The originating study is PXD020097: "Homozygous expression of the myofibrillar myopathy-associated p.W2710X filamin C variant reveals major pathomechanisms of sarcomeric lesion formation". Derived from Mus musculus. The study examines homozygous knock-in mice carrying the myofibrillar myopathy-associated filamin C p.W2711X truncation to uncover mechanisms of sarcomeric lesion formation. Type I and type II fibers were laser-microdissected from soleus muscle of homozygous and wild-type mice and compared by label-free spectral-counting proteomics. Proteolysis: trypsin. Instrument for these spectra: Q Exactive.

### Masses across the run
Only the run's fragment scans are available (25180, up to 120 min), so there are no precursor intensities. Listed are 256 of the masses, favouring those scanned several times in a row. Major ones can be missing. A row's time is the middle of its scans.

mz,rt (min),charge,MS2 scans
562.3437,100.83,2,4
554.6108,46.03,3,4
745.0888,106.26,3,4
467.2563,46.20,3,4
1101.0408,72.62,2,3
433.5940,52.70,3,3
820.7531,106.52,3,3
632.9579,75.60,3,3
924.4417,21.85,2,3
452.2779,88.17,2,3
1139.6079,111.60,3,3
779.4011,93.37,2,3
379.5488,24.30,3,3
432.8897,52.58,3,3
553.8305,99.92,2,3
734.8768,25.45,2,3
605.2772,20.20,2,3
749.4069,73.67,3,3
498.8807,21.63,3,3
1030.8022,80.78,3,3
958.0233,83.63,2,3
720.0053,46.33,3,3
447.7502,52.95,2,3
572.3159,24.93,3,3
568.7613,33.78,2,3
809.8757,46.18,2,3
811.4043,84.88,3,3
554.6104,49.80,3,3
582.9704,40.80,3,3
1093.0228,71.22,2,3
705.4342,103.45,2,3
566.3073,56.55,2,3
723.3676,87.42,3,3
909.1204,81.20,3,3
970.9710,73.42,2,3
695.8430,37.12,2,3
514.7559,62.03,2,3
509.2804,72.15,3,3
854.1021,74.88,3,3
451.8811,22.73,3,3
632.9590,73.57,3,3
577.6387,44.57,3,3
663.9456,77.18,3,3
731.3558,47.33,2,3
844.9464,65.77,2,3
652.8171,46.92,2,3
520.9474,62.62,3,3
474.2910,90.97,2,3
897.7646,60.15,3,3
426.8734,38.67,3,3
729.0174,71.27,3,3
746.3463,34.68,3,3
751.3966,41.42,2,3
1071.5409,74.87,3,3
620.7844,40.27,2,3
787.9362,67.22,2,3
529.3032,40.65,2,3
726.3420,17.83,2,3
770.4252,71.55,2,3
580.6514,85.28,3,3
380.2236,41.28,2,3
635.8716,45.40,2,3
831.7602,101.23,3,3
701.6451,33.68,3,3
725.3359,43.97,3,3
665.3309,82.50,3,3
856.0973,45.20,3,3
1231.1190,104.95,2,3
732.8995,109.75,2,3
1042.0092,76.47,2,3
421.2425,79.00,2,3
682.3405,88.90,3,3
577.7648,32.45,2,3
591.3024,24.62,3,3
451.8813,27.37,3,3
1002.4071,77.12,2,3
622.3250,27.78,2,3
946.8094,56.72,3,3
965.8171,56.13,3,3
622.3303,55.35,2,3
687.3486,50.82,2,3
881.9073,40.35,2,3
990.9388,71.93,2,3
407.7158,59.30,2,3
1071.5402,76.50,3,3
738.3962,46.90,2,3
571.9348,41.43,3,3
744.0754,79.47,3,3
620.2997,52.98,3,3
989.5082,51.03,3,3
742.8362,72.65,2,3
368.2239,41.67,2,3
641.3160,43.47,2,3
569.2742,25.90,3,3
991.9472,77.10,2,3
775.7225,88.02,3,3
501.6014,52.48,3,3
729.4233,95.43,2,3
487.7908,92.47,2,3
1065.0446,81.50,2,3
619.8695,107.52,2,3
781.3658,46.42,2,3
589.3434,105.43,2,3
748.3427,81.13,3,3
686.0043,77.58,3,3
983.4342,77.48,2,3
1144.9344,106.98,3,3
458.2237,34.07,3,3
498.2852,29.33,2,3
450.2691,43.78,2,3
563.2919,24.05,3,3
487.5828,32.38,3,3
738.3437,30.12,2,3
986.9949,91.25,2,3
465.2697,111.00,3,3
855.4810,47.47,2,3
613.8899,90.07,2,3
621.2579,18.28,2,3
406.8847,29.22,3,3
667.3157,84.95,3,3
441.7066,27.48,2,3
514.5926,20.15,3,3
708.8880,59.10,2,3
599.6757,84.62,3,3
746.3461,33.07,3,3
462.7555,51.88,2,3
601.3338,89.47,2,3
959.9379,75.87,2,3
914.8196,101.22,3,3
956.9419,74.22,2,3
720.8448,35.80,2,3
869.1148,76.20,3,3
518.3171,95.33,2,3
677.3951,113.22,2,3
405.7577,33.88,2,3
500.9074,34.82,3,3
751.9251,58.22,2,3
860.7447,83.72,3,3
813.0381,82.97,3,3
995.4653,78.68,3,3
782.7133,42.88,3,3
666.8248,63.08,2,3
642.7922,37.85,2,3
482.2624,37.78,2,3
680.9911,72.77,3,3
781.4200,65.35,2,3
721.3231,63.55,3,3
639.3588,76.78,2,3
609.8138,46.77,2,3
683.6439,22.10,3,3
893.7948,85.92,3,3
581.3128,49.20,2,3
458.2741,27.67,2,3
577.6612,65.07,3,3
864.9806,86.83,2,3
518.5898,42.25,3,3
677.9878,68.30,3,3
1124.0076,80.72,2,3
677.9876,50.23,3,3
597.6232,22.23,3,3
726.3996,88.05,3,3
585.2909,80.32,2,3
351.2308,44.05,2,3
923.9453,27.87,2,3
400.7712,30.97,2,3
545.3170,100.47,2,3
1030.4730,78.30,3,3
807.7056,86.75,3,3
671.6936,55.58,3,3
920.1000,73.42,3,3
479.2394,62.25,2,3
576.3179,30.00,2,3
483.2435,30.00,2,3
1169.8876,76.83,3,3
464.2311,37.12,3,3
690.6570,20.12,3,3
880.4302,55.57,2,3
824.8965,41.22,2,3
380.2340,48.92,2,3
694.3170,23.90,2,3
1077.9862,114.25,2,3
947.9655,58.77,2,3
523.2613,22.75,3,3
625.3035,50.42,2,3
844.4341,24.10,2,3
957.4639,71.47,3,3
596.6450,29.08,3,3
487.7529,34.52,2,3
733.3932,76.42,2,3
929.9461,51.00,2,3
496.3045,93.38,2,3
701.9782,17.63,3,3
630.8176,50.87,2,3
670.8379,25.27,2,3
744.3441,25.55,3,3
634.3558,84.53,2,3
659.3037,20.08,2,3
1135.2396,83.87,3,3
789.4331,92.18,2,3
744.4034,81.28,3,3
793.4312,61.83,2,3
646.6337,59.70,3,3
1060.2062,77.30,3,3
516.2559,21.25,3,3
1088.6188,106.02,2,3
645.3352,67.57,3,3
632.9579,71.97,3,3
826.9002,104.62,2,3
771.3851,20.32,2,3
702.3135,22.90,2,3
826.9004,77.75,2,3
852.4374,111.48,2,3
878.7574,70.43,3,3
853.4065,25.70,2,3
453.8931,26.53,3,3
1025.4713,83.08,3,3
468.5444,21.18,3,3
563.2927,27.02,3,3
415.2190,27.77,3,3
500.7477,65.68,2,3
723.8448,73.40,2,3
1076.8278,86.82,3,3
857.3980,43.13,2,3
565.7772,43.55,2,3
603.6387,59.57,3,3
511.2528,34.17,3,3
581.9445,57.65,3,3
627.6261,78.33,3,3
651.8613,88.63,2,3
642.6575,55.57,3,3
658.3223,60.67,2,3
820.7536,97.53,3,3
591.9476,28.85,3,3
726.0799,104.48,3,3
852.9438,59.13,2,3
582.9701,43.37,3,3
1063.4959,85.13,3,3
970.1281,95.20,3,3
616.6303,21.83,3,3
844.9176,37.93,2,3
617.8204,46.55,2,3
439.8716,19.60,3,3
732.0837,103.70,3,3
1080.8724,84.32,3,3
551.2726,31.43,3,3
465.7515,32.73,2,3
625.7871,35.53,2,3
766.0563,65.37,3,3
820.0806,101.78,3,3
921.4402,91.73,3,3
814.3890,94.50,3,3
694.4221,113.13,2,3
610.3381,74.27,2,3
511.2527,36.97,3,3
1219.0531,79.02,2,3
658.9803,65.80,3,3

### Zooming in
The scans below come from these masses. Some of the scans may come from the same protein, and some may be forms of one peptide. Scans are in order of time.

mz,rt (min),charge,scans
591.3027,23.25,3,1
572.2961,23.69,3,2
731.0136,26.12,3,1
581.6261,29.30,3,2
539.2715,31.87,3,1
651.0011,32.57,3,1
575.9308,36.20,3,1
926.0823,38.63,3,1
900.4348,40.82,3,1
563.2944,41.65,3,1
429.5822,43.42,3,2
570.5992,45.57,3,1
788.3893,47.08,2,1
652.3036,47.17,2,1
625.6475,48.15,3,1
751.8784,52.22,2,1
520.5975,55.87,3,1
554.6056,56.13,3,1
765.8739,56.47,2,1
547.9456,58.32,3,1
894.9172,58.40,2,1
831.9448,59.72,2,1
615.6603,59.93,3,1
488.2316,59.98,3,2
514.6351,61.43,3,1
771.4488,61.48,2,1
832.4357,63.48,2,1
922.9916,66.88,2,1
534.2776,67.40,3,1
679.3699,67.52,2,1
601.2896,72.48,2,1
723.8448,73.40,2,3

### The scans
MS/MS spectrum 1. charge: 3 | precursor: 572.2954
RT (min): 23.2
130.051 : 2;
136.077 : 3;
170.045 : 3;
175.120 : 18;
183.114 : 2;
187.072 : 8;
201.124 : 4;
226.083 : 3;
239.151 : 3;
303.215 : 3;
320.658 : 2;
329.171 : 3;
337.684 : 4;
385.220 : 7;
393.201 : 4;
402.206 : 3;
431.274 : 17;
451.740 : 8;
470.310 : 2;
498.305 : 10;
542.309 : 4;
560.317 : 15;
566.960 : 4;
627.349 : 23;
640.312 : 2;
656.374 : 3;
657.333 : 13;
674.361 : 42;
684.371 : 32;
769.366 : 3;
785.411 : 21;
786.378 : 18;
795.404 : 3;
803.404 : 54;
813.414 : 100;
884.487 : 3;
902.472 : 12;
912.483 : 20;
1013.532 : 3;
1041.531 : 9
Possible sequences:
- VRELEGEVENEQKR (secure, 98%)
Source protein: Myosin-1 (Myh1, Q5SX40) (or a close relative)
Ion assignments:
175.12  y1
187.07  int EG
239.15  b2-NH3
303.22  y2
329.17  y5-NH3++
337.68  y5++
385.22  b3
393.20  y6-H2O++
402.21  y6++
431.27  y3
451.74  y7++
470.31  a4
498.31  b4
542.31  y4-H2O
560.32  y4
627.35  b5
656.37  a6
657.33  y5-NH3
674.36  y5
684.37  b6
786.38  y6-NH3
795.40  b7-H2O
803.40  y6
813.41  b7
884.49  a8
902.47  y7
912.48  b8
1013.53  a9
1041.53  b9

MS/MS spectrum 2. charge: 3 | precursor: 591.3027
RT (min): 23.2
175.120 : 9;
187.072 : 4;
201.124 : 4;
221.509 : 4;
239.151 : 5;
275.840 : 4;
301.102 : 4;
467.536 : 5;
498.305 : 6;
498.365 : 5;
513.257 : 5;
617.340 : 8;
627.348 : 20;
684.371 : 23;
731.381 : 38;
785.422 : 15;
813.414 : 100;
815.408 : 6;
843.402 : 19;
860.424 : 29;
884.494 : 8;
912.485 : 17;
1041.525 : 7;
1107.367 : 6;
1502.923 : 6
Possible sequences:
- VRELEGEVENEQK[+57.0215]R (outside chance, 35%)
- VRELEGEVENE[+57.0215]QKR (outside chance, 35%)
- something else (outside chance, 30%)
Same sequence; the site is what is uncertain.
Source protein: Myosin-1 (Myh1, Q5SX40) (or a close relative), if the peptide is right
Ion assignments, taking the likeliest candidate:
175.12  y1
187.07  int EG
239.15  b2-NH3
498.31  b4
617.34  y4
627.35  b5
684.37  b6
731.38  y5
785.42  a7
813.41  b7
843.40  y6-NH3
860.42  y6
912.49  b8
1041.53  b9

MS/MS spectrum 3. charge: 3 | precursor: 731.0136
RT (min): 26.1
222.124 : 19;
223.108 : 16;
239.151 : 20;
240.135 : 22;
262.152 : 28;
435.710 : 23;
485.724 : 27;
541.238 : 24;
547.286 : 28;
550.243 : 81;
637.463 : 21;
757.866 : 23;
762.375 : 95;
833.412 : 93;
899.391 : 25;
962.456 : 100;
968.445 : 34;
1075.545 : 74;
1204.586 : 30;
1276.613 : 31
Possible sequences:
- QKYEETHAELEASQK[+27.9949]ESR (uncertain, 40%)
- something else (uncertain, 60%)
Source protein: Myosin-1 (Myh1, Q5SX40), if the peptide is right
Ion assignments:
239.15  b2-H2O
240.14  b2-NH3
262.15  y2
485.72  b8-NH3++
547.29  y4
550.24  b9-NH3++
762.38  y6
833.41  y7
899.39  b7-NH3
962.46  y8
1075.55  y9
1204.59  y10

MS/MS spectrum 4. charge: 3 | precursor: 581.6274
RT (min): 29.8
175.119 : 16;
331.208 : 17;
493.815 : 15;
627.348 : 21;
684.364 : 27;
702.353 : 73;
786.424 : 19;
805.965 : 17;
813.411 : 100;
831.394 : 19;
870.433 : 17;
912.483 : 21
Against scan 1, the neutral mass is about 28.00 Da heavier. Shared peaks include scan 1's b5, b6, b7, b8 and y1. Shifted by that mass: that scan's y2 to 331.21, y5 to 702.35, y6 to 831.39.
Possible sequences:
- VRELEGEVENEQK[+27.9949]R (probable, 90%)
Source protein: Myosin-1 (Myh1, Q5SX40) (or a close relative)
Ion assignments:
175.12  y1
331.21  y2
627.35  b5
684.36  b6
702.35  y5
813.41  b7
831.39  y6
912.48  b8

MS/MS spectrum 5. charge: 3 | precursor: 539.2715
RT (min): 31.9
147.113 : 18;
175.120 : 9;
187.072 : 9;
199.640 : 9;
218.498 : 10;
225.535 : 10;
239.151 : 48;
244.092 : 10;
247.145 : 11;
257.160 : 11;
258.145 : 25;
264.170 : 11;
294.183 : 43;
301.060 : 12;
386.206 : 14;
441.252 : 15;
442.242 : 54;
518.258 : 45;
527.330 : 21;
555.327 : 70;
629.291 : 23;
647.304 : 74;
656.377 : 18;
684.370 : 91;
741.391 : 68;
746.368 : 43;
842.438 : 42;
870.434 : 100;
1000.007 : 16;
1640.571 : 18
Possible sequences:
- [+57.0215]-VRELEGEVENEQK (favoured, 70%)
- something else (outside chance, 30%)
Source protein: Myosin-1 (Myh1, Q5SX40) (or a close relative), if the peptide is right
Ion assignments:
147.11  y1
187.07  int EG
244.09  int EN
257.16  y2-H2O
258.15  y2-NH3
386.21  y3-H2O
442.24  b3
518.26  y4
527.33  a4
555.33  b4
629.29  y5-H2O
647.30  y5
656.38  a5
684.37  b5
741.39  b6
746.37  y6
842.44  a7
870.43  b7

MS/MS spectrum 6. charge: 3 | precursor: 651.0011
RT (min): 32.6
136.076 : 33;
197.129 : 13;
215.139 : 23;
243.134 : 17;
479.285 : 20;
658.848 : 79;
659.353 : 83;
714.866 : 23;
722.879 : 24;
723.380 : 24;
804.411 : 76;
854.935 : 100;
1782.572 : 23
Possible sequences:
- ELTYQTEEDRK[+57.0215]NVLR (outside chance, 20%)
- ELTYQTEED[+57.0215]RKNVLR (outside chance, 15%)
- something else (favoured, 65%)
Same sequence; the site is what is uncertain.
Source protein: Myosin-1 (Myh1, Q5SX40) (or a close relative), if the peptide is right
Ion assignments, taking the likeliest candidate:
136.08  immonium Y
215.14  a2
243.13  b2
479.29  y7++
658.85  y10++
659.35  y10++ 13C
722.88  y11++
723.38  y11++ 13C
804.41  y12++
854.94  y13++

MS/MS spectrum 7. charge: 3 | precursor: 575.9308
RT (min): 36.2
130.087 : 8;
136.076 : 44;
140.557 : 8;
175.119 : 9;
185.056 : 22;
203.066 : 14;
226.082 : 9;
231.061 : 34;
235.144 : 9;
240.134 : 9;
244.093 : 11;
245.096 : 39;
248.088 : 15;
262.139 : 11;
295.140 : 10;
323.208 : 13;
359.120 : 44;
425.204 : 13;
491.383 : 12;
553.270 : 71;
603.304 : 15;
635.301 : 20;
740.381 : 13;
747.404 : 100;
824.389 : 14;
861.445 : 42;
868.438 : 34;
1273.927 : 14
Possible sequences:
- DDQVYPM[+15.9949]NPPKYDK (secure, 99%)
Source protein: Myosin-1 (Myh1, Q5SX40)
Ion assignments:
130.09  y1-NH3
136.08  immonium Y
203.07  a2
231.06  b2
244.09  int DQ
245.10  int PM[+15.9949]
262.14  y2
323.21  int PPK
359.12  b3
425.20  y3
553.27  y9++
747.40  y6
861.45  y7

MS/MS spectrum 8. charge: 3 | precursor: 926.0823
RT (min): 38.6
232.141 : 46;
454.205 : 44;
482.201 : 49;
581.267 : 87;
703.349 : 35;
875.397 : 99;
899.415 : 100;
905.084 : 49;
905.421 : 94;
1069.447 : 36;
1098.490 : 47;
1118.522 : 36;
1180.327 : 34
Possible sequences:
- ASGEHVTEEEIESLM[+15.9949]KDGDKNNDGR (probable, 90%)
Source protein: Troponin C, skeletal muscle (Tnnc2, P20801)
Ion assignments:
232.14  y2
454.21  a5
482.20  b5
581.27  b6
703.35  y6
875.40  y8
1069.45  b10
1098.49  y19++
1118.52  y10

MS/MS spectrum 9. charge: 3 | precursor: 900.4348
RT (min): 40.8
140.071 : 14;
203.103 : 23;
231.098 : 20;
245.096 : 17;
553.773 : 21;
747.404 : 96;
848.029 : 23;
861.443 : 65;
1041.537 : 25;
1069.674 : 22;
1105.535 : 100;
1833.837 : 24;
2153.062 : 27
Possible sequences:
- TEGGTTVTVKDDQVYPM[+15.9949]NPPKYDK (uncertain, 60%)
- something else (uncertain, 40%)
Source protein: Myosin-1 (Myh1, Q5SX40), if the peptide is right
Ion assignments:
203.10  a2
231.10  b2
245.10  int PM[+15.9949]
747.40  y6
861.44  y7
1041.54  y9-CH4SO
1105.54  y9
2153.06  y18

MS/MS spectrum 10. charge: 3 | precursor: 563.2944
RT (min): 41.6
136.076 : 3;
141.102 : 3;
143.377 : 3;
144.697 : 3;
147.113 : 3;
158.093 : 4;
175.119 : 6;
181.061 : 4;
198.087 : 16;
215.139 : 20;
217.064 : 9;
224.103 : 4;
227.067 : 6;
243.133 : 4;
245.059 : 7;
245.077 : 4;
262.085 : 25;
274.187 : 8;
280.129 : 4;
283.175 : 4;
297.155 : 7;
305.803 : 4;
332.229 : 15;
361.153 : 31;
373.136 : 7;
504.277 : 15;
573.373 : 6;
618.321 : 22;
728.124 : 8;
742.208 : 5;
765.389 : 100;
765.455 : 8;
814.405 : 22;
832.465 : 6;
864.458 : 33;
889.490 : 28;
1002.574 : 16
Possible sequences:
- IEDEQALGMQLQK[+57.0215]K (probable, 85%)
- something else (outside chance, 15%)
Source protein: Myosin-1 (Myh1, Q5SX40) (or a close relative)
Ion assignments:
147.11  y1
215.14  a2
243.13  b2
332.23  y2
373.14  int DEQ
573.37  y4
832.47  y6
889.49  y7
1002.57  y8

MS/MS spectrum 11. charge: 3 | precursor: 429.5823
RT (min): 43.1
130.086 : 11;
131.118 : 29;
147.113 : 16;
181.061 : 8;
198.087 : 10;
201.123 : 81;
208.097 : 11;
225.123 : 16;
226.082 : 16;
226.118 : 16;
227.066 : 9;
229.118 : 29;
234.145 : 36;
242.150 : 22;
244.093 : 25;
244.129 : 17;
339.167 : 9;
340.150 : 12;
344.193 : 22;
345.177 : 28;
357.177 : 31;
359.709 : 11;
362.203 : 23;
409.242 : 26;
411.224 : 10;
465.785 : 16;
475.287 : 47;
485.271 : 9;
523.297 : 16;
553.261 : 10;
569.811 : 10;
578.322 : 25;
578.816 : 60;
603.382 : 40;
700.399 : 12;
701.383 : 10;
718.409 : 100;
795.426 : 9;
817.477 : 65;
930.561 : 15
Possible sequences:
- LQDLVDKLQSK (secure, 99%)
Source protein: Myosin-1 (Myh1, Q5SX40)
Ion assignments:
130.09  y1-NH3
147.11  y1
201.12  int DL-CO
225.12  b2-NH3
229.12  int DL
234.15  y2
242.15  b2
244.09  int QD
244.13  int DK
339.17  b3-H2O
340.15  b3-NH3
344.19  y3-H2O
345.18  y3-NH3
357.18  b3
359.71  y6++
362.20  y3
409.24  y7++
465.79  y8++
475.29  y4
485.27  int DKLQ
523.30  y9++
578.32  y10-H2O++
578.82  y10-NH3++
603.38  y5
700.40  y6-H2O
701.38  y6-NH3
718.41  y6
795.43  b7-NH3
817.48  y7
930.56  y8

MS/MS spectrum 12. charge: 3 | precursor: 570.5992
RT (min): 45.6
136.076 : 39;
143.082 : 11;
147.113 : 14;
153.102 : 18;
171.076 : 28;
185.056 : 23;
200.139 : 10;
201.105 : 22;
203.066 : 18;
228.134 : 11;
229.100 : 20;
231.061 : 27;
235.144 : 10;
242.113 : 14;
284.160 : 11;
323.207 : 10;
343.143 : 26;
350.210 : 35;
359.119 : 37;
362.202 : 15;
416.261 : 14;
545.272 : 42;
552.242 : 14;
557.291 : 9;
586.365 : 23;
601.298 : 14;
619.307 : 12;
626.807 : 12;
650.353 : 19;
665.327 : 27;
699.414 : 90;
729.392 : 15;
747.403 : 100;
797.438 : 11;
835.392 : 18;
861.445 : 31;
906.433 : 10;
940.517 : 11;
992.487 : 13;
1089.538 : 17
Compared with scan 7, the neutral mass is about 15.99 Da lighter. Recurring here: scan 7's b2, b3, y6 and y7. Shifted by that mass, divided by the ion's charge: scan 7's y9++ to 545.27.
Possible sequences:
- DDQVYPMNPPKYDK (secure, 99%)
Source protein: Myosin-1 (Myh1, Q5SX40)
Ion assignments:
136.08  immonium Y
147.11  y1
200.14  int QV-CO
201.11  int PM-CO
203.07  a2
228.13  int QV
229.10  int PM
231.06  b2
323.21  int PPK
343.14  int PMN
359.12  b3
545.27  y9++
601.30  int PPKYD
626.81  y10++
650.35  y5
729.39  y6-H2O
747.40  y6
861.45  y7
992.49  y8
1089.54  y9

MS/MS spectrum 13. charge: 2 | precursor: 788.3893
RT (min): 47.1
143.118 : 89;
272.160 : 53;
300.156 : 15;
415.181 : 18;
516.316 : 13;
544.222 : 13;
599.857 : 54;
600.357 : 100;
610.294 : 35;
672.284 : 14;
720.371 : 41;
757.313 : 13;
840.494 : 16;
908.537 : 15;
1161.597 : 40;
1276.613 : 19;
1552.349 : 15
Possible sequences:
- [+57.0215]-IEDEQALGM[+15.9949]QLQK (favoured, 70%)
- something else (outside chance, 30%)
Source protein: Myosin-1 (Myh1, Q5SX40) (or a close relative), if the peptide is right
Ion assignments:
143.12  a1
272.16  a2
300.16  b2
415.18  b3
516.32  y4
544.22  b4
672.28  b5
720.37  y6
840.49  y8-CH4SO
1161.60  y10
1276.61  y11

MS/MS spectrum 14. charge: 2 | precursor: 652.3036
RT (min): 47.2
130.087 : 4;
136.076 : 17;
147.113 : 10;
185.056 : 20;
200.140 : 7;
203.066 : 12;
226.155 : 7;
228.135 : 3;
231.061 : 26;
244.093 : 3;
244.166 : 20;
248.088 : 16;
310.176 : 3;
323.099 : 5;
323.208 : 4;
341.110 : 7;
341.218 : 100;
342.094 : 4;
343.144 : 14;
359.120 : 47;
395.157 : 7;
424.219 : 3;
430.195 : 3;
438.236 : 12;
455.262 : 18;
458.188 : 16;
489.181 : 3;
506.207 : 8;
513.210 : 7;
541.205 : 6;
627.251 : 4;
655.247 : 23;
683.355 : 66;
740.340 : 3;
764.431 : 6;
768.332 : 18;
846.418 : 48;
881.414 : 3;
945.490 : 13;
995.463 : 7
Against scan 12, this peptide measures about 406.18 Da lighter. Shared peaks include that scan's b2, b3 and y1. Moved by the same mass: scan 12's y5 to 244.17 (y2 here), y6 to 341.22 (y3 here), y7 to 455.26 (y4 here), y9 to 683.36 (y6 here).
Possible sequences:
- DDQVYPMNPPK (secure, 99%)
Source protein: Myosin-1 (Myh1, Q5SX40)
Ion assignments:
130.09  y1-NH3
136.08  immonium Y
147.11  y1
200.14  int QV-CO
203.07  a2
226.16  y2-H2O
228.14  int QV
231.06  b2
244.09  int DQ
244.17  y2
323.21  y3-H2O
341.11  b3-H2O
341.22  y3
342.09  b3-NH3
343.14  int PMN
359.12  b3
430.20  a4
438.24  y4-NH3
455.26  y4
458.19  b4
506.21  int YPMN
683.36  y6
846.42  y7
945.49  y8

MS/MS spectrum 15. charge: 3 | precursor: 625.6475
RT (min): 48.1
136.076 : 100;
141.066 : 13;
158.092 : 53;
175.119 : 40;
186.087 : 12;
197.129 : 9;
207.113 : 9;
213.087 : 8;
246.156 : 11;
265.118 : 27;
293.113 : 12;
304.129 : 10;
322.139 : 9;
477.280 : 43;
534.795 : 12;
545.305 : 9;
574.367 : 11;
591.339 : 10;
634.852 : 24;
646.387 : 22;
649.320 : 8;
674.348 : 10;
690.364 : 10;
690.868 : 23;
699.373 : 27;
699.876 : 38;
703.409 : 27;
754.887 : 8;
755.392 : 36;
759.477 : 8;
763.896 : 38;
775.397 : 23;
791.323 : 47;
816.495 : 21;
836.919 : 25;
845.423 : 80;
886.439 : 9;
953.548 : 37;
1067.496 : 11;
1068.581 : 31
Possible sequences:
- NAYEESLDHLETLK[+57.0215]R (favoured, 65%)
- something else (outside chance, 35%)
Source protein: Myosin-1 (Myh1, Q5SX40), if the peptide is right
Ion assignments:
136.08  immonium Y
158.09  a2
175.12  y1
186.09  b2
265.12  int YE-CO
293.11  int YE
477.28  y7++
534.80  y8++
574.37  y4
591.34  y9++
634.85  y10++
690.36  y11-H2O++
699.37  y11++
699.88  y11++ 13C
703.41  y5
754.89  y12-H2O++
763.90  y12++
816.50  y6
836.92  y13-NH3++
845.42  y13++
953.55  y7
1068.58  y8

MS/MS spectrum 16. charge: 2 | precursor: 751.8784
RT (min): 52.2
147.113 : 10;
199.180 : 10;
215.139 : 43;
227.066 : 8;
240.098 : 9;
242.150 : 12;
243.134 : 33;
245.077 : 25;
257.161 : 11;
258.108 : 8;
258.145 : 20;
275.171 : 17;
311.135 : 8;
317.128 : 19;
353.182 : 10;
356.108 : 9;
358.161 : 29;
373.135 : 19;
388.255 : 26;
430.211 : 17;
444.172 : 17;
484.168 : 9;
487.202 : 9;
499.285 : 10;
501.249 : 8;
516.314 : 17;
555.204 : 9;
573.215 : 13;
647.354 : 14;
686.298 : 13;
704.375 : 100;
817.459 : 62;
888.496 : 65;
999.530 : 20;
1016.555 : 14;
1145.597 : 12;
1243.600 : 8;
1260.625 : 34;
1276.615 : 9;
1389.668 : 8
Relative to scan 10, the neutral mass is about 185.12 Da lighter. Shared peaks include scan 10's b2 and y1. Moved by the same mass: that scan's y4 to 388.26 (y3 here), y6 to 647.35 (y5 here), y7 to 704.38 (y6 here), y8 to 817.46 (y7 here).
Possible sequences:
- IEDEQALGMQLQK (secure, 99%)
Source protein: Myosin-1 (Myh1, Q5SX40) (or a close relative)
Ion assignments:
147.11  y1
215.14  a2
227.07  int ED-H2O
240.10  int EQ-H2O
242.15  int QL
243.13  b2
245.08  int ED
257.16  y2-H2O
258.11  int EQ
258.15  y2-NH3
275.17  y2
317.13  int GMQ
358.16  b3
373.14  int DEQ
388.26  y3
430.21  int LGMQ
444.17  int DEQA
487.20  b4
499.29  y4-NH3
501.25  int MQLQ
516.31  y4
647.35  y5
686.30  b6
704.38  y6
817.46  y7
888.50  y8
999.53  y9-NH3
1016.56  y9
1145.60  y10
1243.60  y11-NH3
1260.63  y11
1389.67  y12

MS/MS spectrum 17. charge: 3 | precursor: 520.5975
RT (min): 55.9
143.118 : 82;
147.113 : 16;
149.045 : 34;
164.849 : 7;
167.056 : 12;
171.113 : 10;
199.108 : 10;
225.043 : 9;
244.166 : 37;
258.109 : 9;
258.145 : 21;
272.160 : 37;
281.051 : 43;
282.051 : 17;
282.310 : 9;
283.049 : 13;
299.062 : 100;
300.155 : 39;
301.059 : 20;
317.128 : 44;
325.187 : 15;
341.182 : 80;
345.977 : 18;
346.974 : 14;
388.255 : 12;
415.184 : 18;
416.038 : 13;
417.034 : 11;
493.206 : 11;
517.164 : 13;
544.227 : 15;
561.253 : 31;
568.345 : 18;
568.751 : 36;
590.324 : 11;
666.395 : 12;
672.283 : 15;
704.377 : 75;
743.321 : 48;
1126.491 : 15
Against scan 16, the neutral mass is about 57.03 Da heavier. Recurring here: scan 16's y1, y3 and y6. Moved by the same mass: scan 16's b2 to 300.16, b3 to 415.18, b4 to 544.23, b6 to 743.32.
Possible sequences:
- [+57.0215]-IEDEQALGMQLQK (probable, 85%)
- something else (outside chance, 15%)
Source protein: Myosin-1 (Myh1, Q5SX40) (or a close relative)
Ion assignments:
143.12  a1
147.11  y1
171.11  b1
258.15  y2-NH3
272.16  a2
300.16  b2
317.13  int GMQ
388.26  y3
415.18  b3
544.23  b4
672.28  b5
704.38  y6
743.32  b6

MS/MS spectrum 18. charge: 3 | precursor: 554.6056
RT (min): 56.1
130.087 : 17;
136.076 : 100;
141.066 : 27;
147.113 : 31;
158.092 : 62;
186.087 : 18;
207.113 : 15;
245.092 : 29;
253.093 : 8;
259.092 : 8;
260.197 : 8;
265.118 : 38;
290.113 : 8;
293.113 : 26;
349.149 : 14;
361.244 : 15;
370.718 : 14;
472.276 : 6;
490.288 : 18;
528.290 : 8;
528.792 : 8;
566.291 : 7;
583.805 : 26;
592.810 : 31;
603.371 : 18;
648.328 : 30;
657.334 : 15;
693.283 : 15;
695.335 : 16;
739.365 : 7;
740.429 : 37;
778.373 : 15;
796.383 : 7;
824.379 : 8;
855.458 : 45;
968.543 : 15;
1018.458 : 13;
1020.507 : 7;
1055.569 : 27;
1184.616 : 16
Possible sequences:
- NAYEESLDHLETLK (secure, 99%)
Source protein: Myosin-1 (Myh1, Q5SX40)
Ion assignments:
130.09  y1-NH3
136.08  immonium Y
147.11  y1
158.09  a2
186.09  b2
253.09  int DH
259.09  int EE
260.20  y2
265.12  int YE-CO
293.11  int YE
349.15  b3
361.24  y3
370.72  y6++
472.28  y4-H2O
490.29  y4
528.29  y9++
528.79  y9++ 13C
583.81  y10-H2O++
592.81  y10++
603.37  y5
648.33  y11-H2O++
657.33  y11++
740.43  y6
855.46  y7
968.54  y8
1055.57  y9
1184.62  y10

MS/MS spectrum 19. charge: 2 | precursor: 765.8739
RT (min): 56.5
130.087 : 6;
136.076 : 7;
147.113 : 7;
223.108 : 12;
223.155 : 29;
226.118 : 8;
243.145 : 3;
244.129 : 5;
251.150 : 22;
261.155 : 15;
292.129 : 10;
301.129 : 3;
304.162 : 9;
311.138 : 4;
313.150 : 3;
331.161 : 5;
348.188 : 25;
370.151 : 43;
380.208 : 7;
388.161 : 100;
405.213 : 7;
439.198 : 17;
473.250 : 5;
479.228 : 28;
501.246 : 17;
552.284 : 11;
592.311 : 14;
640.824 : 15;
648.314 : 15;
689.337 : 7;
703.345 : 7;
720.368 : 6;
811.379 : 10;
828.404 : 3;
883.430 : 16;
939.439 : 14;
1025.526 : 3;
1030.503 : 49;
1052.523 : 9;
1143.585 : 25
Possible sequences:
- SYHIFYQIMSNK (secure, 99%)
Source protein: Myosin-1 (Myh1, Q5SX40) (or a close relative)
Ion assignments:
130.09  y1-NH3
136.08  immonium Y
147.11  y1
223.11  a2
223.16  int HI-CO
243.15  y2-H2O
244.13  y2-NH3
251.15  int HI
261.16  y2
292.13  int YQ
301.13  int YH
311.14  int FY
331.16  y3-NH3
348.19  y3
370.15  b3-H2O
388.16  b3
405.21  int YQI
439.20  int FYQ
473.25  a4
479.23  y4
501.25  b4
552.28  int IFYQ
592.31  y5
640.82  y10++
648.31  b5
703.35  y6-NH3
720.37  y6
811.38  b6
883.43  y7
939.44  b7
1030.50  y8
1052.52  b8
1143.59  y9

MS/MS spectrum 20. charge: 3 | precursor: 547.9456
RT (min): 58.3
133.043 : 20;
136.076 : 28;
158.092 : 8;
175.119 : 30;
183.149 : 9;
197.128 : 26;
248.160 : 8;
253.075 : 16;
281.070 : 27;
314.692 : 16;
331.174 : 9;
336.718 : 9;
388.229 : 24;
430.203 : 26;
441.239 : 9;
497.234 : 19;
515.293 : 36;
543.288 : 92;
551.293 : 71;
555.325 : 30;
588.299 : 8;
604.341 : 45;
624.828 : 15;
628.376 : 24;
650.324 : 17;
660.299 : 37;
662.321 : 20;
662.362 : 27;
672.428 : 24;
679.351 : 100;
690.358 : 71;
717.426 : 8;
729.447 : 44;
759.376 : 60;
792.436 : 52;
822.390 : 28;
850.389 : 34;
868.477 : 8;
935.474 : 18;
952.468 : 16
Possible sequences:
- [+57.0215]-RESIFC[+57.0215]IQYNVR (uncertain, 60%)
- RE[+57.0215]SIFC[+57.0215]IQYNVR (outside chance, 5%)
- something else (outside chance, 35%)
Same sequence; the site is what is uncertain.
Source protein: Myosin-1 (Myh1, Q5SX40) (or a close relative), if the peptide is right
Ion assignments, taking the likeliest candidate:
133.04  immonium C(cam)
136.08  immonium Y
158.09  y1-NH3
175.12  y1
388.23  y3
430.20  b3
515.29  a4
543.29  b4
551.29  y4
650.32  y10++
662.32  y5-NH3
662.36  a5
679.35  y5
690.36  b5
792.44  y6
822.39  a6
850.39  b6
952.47  y7

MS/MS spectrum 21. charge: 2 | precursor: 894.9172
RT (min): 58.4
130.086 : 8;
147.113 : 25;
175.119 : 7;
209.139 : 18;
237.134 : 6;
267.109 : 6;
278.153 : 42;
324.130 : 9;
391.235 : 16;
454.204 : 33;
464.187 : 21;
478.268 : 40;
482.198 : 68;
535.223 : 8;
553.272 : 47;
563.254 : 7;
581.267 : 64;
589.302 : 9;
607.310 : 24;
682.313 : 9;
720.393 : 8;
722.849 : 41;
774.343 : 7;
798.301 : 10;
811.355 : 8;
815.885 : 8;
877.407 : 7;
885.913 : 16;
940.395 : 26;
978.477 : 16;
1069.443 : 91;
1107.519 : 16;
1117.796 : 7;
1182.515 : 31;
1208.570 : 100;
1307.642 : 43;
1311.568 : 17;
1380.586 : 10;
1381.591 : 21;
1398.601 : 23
Against scan 8, the neutral mass is about 987.41 Da lighter. Shared peaks include that scan's b5, b6 and b10.
Possible sequences:
- ASGEHVTEEEIESLMK (secure, 99%)
Source protein: Troponin C, skeletal muscle (Tnnc2, P20801)
Ion assignments:
130.09  y1-NH3
147.11  y1
209.14  int HV-CO
237.13  int HV
267.11  int EH
278.15  y2
324.13  int GEH
391.24  y3
454.20  a5
464.19  b5-H2O
478.27  y4
482.20  b5
535.22  b10++
553.27  a6
563.25  b6-H2O
581.27  b6
589.30  y5-H2O
607.31  y5
682.31  b7
720.39  y6
722.85  y12++
811.36  b8
815.89  y14++
885.91  precursor-H2O++
940.40  b9
978.48  y8
1069.44  b10
1107.52  y9
1182.52  b11
1208.57  y10
1307.64  y11
1311.57  b12
1380.59  b13-H2O
1398.60  b13

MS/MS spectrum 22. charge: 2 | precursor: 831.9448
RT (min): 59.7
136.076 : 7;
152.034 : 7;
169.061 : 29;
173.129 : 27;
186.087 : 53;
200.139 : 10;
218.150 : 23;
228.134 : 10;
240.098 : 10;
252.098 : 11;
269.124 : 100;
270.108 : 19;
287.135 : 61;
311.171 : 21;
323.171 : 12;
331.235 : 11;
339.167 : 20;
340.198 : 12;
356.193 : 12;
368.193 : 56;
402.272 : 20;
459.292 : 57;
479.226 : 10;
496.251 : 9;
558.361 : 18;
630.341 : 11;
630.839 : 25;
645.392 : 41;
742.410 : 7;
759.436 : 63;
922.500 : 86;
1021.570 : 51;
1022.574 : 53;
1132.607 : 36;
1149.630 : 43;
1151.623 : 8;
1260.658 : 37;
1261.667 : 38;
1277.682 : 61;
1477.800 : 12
Possible sequences:
- GQTVQQVYNSVGALAK (secure, 99%)
Source protein: Myosin-1 (Myh1, Q5SX40) (or a close relative)
Ion assignments:
136.08  immonium Y
169.06  b2-NH3
186.09  b2
200.14  y2-H2O
218.15  y2
228.13  int VQ
269.12  b3-H2O
270.11  b3-NH3
287.14  b3
331.24  y3
356.19  int VQQ
368.19  b4-H2O
402.27  y4
459.29  y5
496.25  b5-H2O
558.36  y6
630.34  y12-H2O++
630.84  y12-NH3++
645.39  y7
742.41  y8-NH3
759.44  y8
922.50  y9
1021.57  y10
1022.57  y10 13C
1132.61  y11-NH3
1149.63  y11
1260.66  y12-NH3
1261.67  y12-NH3 13C
1277.68  y12
1477.80  y14

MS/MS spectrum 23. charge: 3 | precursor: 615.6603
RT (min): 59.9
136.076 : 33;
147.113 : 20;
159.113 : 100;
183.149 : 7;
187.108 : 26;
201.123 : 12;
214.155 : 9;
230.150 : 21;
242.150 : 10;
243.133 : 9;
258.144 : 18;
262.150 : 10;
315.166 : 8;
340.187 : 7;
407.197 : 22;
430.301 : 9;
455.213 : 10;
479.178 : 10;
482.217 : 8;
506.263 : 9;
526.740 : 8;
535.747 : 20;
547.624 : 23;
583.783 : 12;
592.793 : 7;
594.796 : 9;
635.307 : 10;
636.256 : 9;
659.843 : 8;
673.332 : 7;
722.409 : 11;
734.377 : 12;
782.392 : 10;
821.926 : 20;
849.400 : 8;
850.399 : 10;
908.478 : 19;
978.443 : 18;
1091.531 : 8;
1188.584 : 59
Possible sequences:
- SVQITKPLEDVEVMEK (secure, 99%)
Source protein: non-specific serine/threonine protein kinase (Obscn, J9JIB2)
Ion assignments:
147.11  y1
159.11  a2
187.11  b2
214.16  int QI-CO
230.15  int TK
242.15  int QI
243.13  int LE
258.14  y2-H2O
315.17  b3
340.19  int PLE
407.20  y3
455.21  int PLED
506.26  y4
594.80  y10++
635.31  y5
734.38  y6
849.40  y7
978.44  y8
1091.53  y9
1188.58  y10

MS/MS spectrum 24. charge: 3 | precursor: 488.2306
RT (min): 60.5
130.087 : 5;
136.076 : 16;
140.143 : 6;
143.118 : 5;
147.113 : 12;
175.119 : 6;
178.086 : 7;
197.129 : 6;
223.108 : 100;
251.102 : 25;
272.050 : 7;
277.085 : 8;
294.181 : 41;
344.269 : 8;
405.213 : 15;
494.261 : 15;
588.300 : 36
Possible sequences:
- SYLSEEM[+15.9949]IAEFK (probable, 90%)
Source protein: Troponin C, skeletal muscle (Tnnc2, P20801)
Ion assignments:
130.09  y1-NH3
136.08  immonium Y
147.11  y1
223.11  a2
251.10  b2
277.09  int EM[+15.9949]
294.18  y2
405.21  y3-H2O
494.26  y4

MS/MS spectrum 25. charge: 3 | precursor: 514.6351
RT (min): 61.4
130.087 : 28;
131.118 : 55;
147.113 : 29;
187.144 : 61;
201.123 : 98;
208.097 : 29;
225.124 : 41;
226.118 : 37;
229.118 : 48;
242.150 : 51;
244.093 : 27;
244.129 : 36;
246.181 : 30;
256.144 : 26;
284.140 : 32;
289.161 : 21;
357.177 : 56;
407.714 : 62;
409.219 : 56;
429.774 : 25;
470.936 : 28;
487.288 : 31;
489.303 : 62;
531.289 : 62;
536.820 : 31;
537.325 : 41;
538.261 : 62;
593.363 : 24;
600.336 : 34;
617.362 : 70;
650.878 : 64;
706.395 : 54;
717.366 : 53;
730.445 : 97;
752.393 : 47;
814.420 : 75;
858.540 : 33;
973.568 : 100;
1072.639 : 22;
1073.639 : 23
Compared with scan 11, this peptide measures about 255.16 Da heavier. The peaks in common include scan 11's b2, b3 and y1. Shifted by that mass: that scan's y2 to 489.30 (y4 here), y3 to 617.36 (y5 here), y4 to 730.45 (y6 here), y5 to 858.54 (y7 here), y6 to 973.57 (y8 here).
Possible sequences:
- LQDLVDKLQSK[+27.9949]VK (favoured, 80%)
- LQDLVDKLQS[+27.9949]KVK (outside chance, 10%)
Same sequence; the site is what is uncertain.
Source protein: Myosin-1 (Myh1, Q5SX40)
Ion assignments, taking the likeliest candidate:
130.09  y1-NH3
147.11  y1
201.12  int DL-CO
225.12  b2-NH3
229.12  int DL
242.15  b2
244.09  int QD
244.13  int DK
246.18  y2
357.18  b3
429.77  y7++
487.29  y8++
489.30  y4
536.82  y9++
537.33  y9++ 13C
593.36  y10++
600.34  y5-NH3
617.36  y5
650.88  y11++
706.40  y12-NH3++
730.45  y6
858.54  y7
973.57  y8
1072.64  y9
1073.64  y9 13C

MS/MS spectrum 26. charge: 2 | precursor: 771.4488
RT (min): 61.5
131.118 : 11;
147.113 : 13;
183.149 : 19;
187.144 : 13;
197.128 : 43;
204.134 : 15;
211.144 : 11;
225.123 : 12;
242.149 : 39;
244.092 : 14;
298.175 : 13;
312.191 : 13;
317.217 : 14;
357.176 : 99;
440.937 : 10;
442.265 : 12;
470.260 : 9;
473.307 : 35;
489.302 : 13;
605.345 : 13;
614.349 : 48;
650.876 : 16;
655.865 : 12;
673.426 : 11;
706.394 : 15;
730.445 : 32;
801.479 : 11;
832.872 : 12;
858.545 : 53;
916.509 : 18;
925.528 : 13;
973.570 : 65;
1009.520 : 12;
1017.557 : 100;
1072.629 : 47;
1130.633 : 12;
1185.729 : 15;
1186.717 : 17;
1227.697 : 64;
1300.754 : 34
Compared with scan 11, the neutral mass is about 255.16 Da heavier. The peaks in common include scan 11's b2, b3 and y1. Shifted by that mass: scan 11's y2 to 489.30 (y4 here), y4 to 730.45 (y6 here), y5 to 858.55 (y7 here), y6 to 973.57 (y8 here), y7 to 1072.63 (y9 here).
Possible sequences:
- LQDLVDKLQSK[+27.9949]VK (probable, 85%)
- something else (outside chance, 15%)
Source protein: Myosin-1 (Myh1, Q5SX40)
Ion assignments:
147.11  y1
225.12  b2-NH3
242.15  b2
244.09  int QD
357.18  b3
442.27  a4
470.26  b4
489.30  y4
650.88  y11++
706.39  y12-NH3++
730.45  y6
858.55  y7
925.53  b8
973.57  y8
1072.63  y9
1185.73  y10
1300.75  y11

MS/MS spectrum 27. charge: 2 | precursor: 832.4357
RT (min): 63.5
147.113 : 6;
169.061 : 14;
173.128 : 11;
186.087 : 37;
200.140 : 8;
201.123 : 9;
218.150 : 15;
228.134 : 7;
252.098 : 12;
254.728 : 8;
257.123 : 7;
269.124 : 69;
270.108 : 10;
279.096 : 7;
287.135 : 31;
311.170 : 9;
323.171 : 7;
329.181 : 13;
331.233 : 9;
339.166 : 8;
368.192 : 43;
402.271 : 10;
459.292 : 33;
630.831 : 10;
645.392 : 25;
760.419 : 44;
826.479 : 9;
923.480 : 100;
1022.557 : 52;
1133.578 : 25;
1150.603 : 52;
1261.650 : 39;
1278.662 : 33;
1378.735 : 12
Compared with scan 22, this peptide measures about 0.98 Da heavier. Shared peaks include scan 22's b2, b3, y2, y3, y4, y5 and y7. Moved by the same mass: that scan's y8 to 760.42, y9 to 923.48, y10 to 1022.56, y11 to 1150.60, y12 to 1278.66.
Possible sequences:
- GQTVQQVYN[+0.9840]SVGALAK (secure, 99%)
Source protein: Myosin-1 (Myh1, Q5SX40) (or a close relative)
Ion assignments:
147.11  y1
169.06  b2-NH3
186.09  b2
200.14  y2-H2O
201.12  y2-NH3
218.15  y2
228.13  int VQ
257.12  int QQ
269.12  b3-H2O
270.11  b3-NH3
279.10  int YN[+0.9840]
287.14  b3
311.17  int QTV-H2O
329.18  int QTV
331.23  y3
368.19  b4-H2O
402.27  y4
459.29  y5
630.83  y12-H2O++
645.39  y7
760.42  y8
923.48  y9
1022.56  y10
1133.58  y11-NH3
1150.60  y11
1261.65  y12-NH3
1278.66  y12

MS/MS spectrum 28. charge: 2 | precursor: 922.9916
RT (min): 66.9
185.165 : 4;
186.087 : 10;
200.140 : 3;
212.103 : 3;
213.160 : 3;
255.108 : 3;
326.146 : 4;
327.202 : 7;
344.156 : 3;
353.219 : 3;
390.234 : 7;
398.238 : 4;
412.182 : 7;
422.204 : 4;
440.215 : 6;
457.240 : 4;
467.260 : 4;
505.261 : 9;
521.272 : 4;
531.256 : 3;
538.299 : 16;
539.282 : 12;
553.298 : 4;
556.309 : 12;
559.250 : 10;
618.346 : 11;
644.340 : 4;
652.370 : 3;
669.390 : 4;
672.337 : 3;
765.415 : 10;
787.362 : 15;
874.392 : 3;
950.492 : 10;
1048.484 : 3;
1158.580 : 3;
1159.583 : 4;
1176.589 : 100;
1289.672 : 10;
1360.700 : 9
Possible sequences:
- VLNASAIPEGQFIDSK[+27.9949]K (probable, 85%)
- something else (outside chance, 15%)
Source protein: Myosin-1 (Myh1, Q5SX40) (or a close relative)
Ion assignments:
185.17  a2
186.09  int NA
213.16  b2
327.20  b3
344.16  int NASA
390.23  y3
398.24  b4
412.18  int PEGQ
467.26  b5-H2O
505.26  y4
538.30  b6-H2O
539.28  b6-NH3
556.31  b6
559.25  int PEGQF
618.35  y5
652.37  b7-NH3
669.39  b7
672.34  int PEGQFI
765.42  y6
950.49  y8
1158.58  y10-H2O
1159.58  y10-H2O 13C
1176.59  y10
1289.67  y11
1360.70  y12

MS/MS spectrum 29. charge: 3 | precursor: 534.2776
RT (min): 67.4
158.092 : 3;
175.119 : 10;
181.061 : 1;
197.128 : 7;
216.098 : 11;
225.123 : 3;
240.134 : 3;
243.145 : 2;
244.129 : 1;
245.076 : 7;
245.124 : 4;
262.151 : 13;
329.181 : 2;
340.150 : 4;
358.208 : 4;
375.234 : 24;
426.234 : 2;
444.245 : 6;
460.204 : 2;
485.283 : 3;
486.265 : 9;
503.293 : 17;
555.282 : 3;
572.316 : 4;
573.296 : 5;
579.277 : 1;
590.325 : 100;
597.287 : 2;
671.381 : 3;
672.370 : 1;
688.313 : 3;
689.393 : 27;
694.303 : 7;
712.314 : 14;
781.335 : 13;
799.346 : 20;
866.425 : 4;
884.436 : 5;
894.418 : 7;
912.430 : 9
Possible sequences:
- [-17.0265]-QLDEKDSLVSQLSR (secure, 99%)
Source protein: Myosin-1 (Myh1, Q5SX40)
Ion assignments:
158.09  y1-NH3
175.12  y1
197.13  a2
216.10  int SQ
225.12  b2
243.15  y4-H2O++
244.13  int KD
245.08  int DE
245.12  y2-NH3
262.15  y2
329.18  int SQL
340.15  b3
358.21  y3-NH3
375.23  y3
444.25  int KDSL
460.20  int EKDS
485.28  y4-H2O
486.27  y4-NH3
503.29  y4
572.32  y5-H2O
573.30  y5-NH3
579.28  b5-H2O
590.33  y5
597.29  b5
671.38  y6-H2O
672.37  y6-NH3
689.39  y6
694.30  b6-H2O
712.31  b6
781.34  b7-H2O
799.35  b7
884.44  a8
894.42  b8-H2O
912.43  b8

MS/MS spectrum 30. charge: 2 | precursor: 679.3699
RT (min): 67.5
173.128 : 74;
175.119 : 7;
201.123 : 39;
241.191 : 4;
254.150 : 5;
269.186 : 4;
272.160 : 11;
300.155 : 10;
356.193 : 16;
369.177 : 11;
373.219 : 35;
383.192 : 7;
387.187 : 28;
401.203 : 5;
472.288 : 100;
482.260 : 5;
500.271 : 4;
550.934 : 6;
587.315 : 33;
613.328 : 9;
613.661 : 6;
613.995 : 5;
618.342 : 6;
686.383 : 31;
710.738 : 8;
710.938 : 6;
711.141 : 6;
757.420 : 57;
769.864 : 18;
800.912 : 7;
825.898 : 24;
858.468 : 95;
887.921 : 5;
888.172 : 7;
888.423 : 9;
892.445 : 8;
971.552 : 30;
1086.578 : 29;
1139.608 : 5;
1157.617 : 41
Possible sequences:
- SLADLTAVDVPTR (secure, 99%)
Source protein: NADH dehydrogenase [ubiquinone] iron-sulfur protein 3, mitochondrial (Ndufs3, Q9DCT2)
Ion assignments:
173.13  a2
175.12  y1
201.12  b2
254.15  b3-H2O
272.16  b3
300.16  int LAD
356.19  y3-NH3
369.18  b4-H2O
373.22  y3
387.19  b4
401.20  int ADLT
472.29  y4
482.26  b5-H2O
500.27  b5
587.32  y5
686.38  y6
757.42  y7
858.47  y8
971.55  y9
1086.58  y10
1139.61  y11-H2O
1157.62  y11

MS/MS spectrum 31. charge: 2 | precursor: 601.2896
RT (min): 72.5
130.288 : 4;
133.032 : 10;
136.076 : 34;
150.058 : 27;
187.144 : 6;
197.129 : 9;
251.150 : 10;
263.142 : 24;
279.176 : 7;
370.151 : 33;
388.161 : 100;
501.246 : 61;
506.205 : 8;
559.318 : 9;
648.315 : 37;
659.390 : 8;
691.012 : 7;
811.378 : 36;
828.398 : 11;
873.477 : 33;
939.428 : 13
Against scan 19, this peptide measures about 329.17 Da lighter. The peaks in common include scan 19's b3, b4, b5, b6 and b7. Moved by the same mass: scan 19's y4 to 150.06 (y1 here), y5 to 263.14 (y2 here).
Possible sequences:
- SYHIFYQIM (secure, 99%)
Source protein: Myosin-1 (Myh1, Q5SX40) (or a close relative)
Ion assignments:
136.08  immonium Y
150.06  y1
251.15  int HI
263.14  y2
370.15  b3-H2O
388.16  b3
501.25  b4
648.32  b5
811.38  b6
939.43  b7

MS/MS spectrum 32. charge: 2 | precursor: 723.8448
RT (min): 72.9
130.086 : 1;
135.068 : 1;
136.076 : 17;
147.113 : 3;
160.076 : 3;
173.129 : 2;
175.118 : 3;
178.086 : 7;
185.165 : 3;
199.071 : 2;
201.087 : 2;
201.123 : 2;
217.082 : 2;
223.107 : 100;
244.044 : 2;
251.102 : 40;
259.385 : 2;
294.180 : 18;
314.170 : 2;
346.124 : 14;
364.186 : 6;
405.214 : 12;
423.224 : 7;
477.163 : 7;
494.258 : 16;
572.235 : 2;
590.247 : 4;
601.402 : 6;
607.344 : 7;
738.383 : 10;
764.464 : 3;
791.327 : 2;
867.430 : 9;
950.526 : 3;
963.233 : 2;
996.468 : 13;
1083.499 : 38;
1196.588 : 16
Against scan 24, this peptide measures about 15.99 Da lighter. Recurring here: that scan's b2, y1, y2 and y4.
Possible sequences:
- SYLSEEMIAEFK (secure, 99%)
Source protein: Troponin C, skeletal muscle (Tnnc2, P20801)
Ion assignments:
130.09  y1-NH3
136.08  immonium Y
147.11  y1
173.13  int LS-CO
199.07  int SE-H2O
201.09  int AE
201.12  int LS
217.08  int SE
223.11  a2
251.10  b2
294.18  y2
314.17  int IAE
346.12  int SEE
364.19  b3
405.21  y3-H2O
423.22  y3
477.16  int SEEM
494.26  y4
607.34  y5
738.38  y6
867.43  y7
996.47  y8
1083.50  y9
1196.59  y10

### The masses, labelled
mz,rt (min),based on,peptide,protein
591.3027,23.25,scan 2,VRELEGEVENEQK[+57.0215]R (only a guess),"Myh1 (or a close relative), if the peptide is right"
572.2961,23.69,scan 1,VRELEGEVENEQKR,Myh1 (or a close relative)
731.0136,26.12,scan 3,QKYEETHAELEASQK[+27.9949]ESR (only a guess),"Myh1, if the peptide is right"
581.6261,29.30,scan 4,VRELEGEVENEQK[+27.9949]R,Myh1 (or a close relative)
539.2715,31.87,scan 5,[+57.0215]-VRELEGEVENEQK (uncertain),"Myh1 (or a close relative), if the peptide is right"
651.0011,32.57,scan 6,ELTYQTEEDRK[+57.0215]NVLR (only a guess),"Myh1 (or a close relative), if the peptide is right"
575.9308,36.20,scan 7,DDQVYPM[+15.9949]NPPKYDK,Myh1
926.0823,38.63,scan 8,ASGEHVTEEEIESLM[+15.9949]KDGDKNNDGR,Tnnc2
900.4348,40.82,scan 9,TEGGTTVTVKDDQVYPM[+15.9949]NPPKYDK (uncertain),"Myh1, if the peptide is right"
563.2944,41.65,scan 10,IEDEQALGMQLQK[+57.0215]K,Myh1 (or a close relative)
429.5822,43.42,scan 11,LQDLVDKLQSK,Myh1
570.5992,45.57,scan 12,DDQVYPMNPPKYDK,Myh1
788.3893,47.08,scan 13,[+57.0215]-IEDEQALGM[+15.9949]QLQK (uncertain),"Myh1 (or a close relative), if the peptide is right"
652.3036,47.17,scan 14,DDQVYPMNPPK,Myh1
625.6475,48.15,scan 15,NAYEESLDHLETLK[+57.0215]R (uncertain),"Myh1, if the peptide is right"
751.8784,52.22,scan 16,IEDEQALGMQLQK,Myh1 (or a close relative)
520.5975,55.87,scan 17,[+57.0215]-IEDEQALGMQLQK,Myh1 (or a close relative)
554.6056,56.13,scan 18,NAYEESLDHLETLK,Myh1
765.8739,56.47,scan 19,SYHIFYQIMSNK,Myh1 (or a close relative)
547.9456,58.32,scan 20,[+57.0215]-RESIFC[+57.0215]IQYNVR (uncertain),"Myh1 (or a close relative), if the peptide is right"
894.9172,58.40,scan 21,ASGEHVTEEEIESLMK,Tnnc2
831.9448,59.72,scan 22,GQTVQQVYNSVGALAK,Myh1 (or a close relative)
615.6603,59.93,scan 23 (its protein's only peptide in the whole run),SVQITKPLEDVEVMEK,Obscn (rests on one peptide)
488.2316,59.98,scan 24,SYLSEEM[+15.9949]IAEFK,Tnnc2
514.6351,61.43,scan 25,LQDLVDKLQSK[+27.9949]VK (site uncertain),Myh1
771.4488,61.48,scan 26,LQDLVDKLQSK[+27.9949]VK,Myh1
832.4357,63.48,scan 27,GQTVQQVYN[+0.9840]SVGALAK,Myh1 (or a close relative)
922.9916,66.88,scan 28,VLNASAIPEGQFIDSK[+27.9949]K,Myh1 (or a close relative)
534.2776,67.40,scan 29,[-17.0265]-QLDEKDSLVSQLSR,Myh1
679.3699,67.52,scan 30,SLADLTAVDVPTR,Ndufs3
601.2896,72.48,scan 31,SYHIFYQIM,Myh1 (or a close relative)
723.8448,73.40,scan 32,SYLSEEMIAEFK,Tnnc2

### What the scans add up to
- Scans 1, 4, 7, 10, 11, 12, 14, 16, 17, 18, 19, 22, 25, 26, 27, 28, 29 and 31: 13 peptides of Myosin-1 (Myh1, Q5SX40). These scans cover residues 74-87, 285-296, 417-432, 731-747, 1101-1114, 1297-1310, 1493-1506, 1826-1839 and 1871-1883 of its 1942 residues. 7 of the peptides could also come from a close relative. Scans 2, 3, 5, 6, 9, 13, 15 and 20 may belong here too.
- Scans 8, 21, 24 and 32: 3 peptides of Troponin C, skeletal muscle (Tnnc2, P20801). These scans cover residues 10-21 and 122-146 of its 160 residues.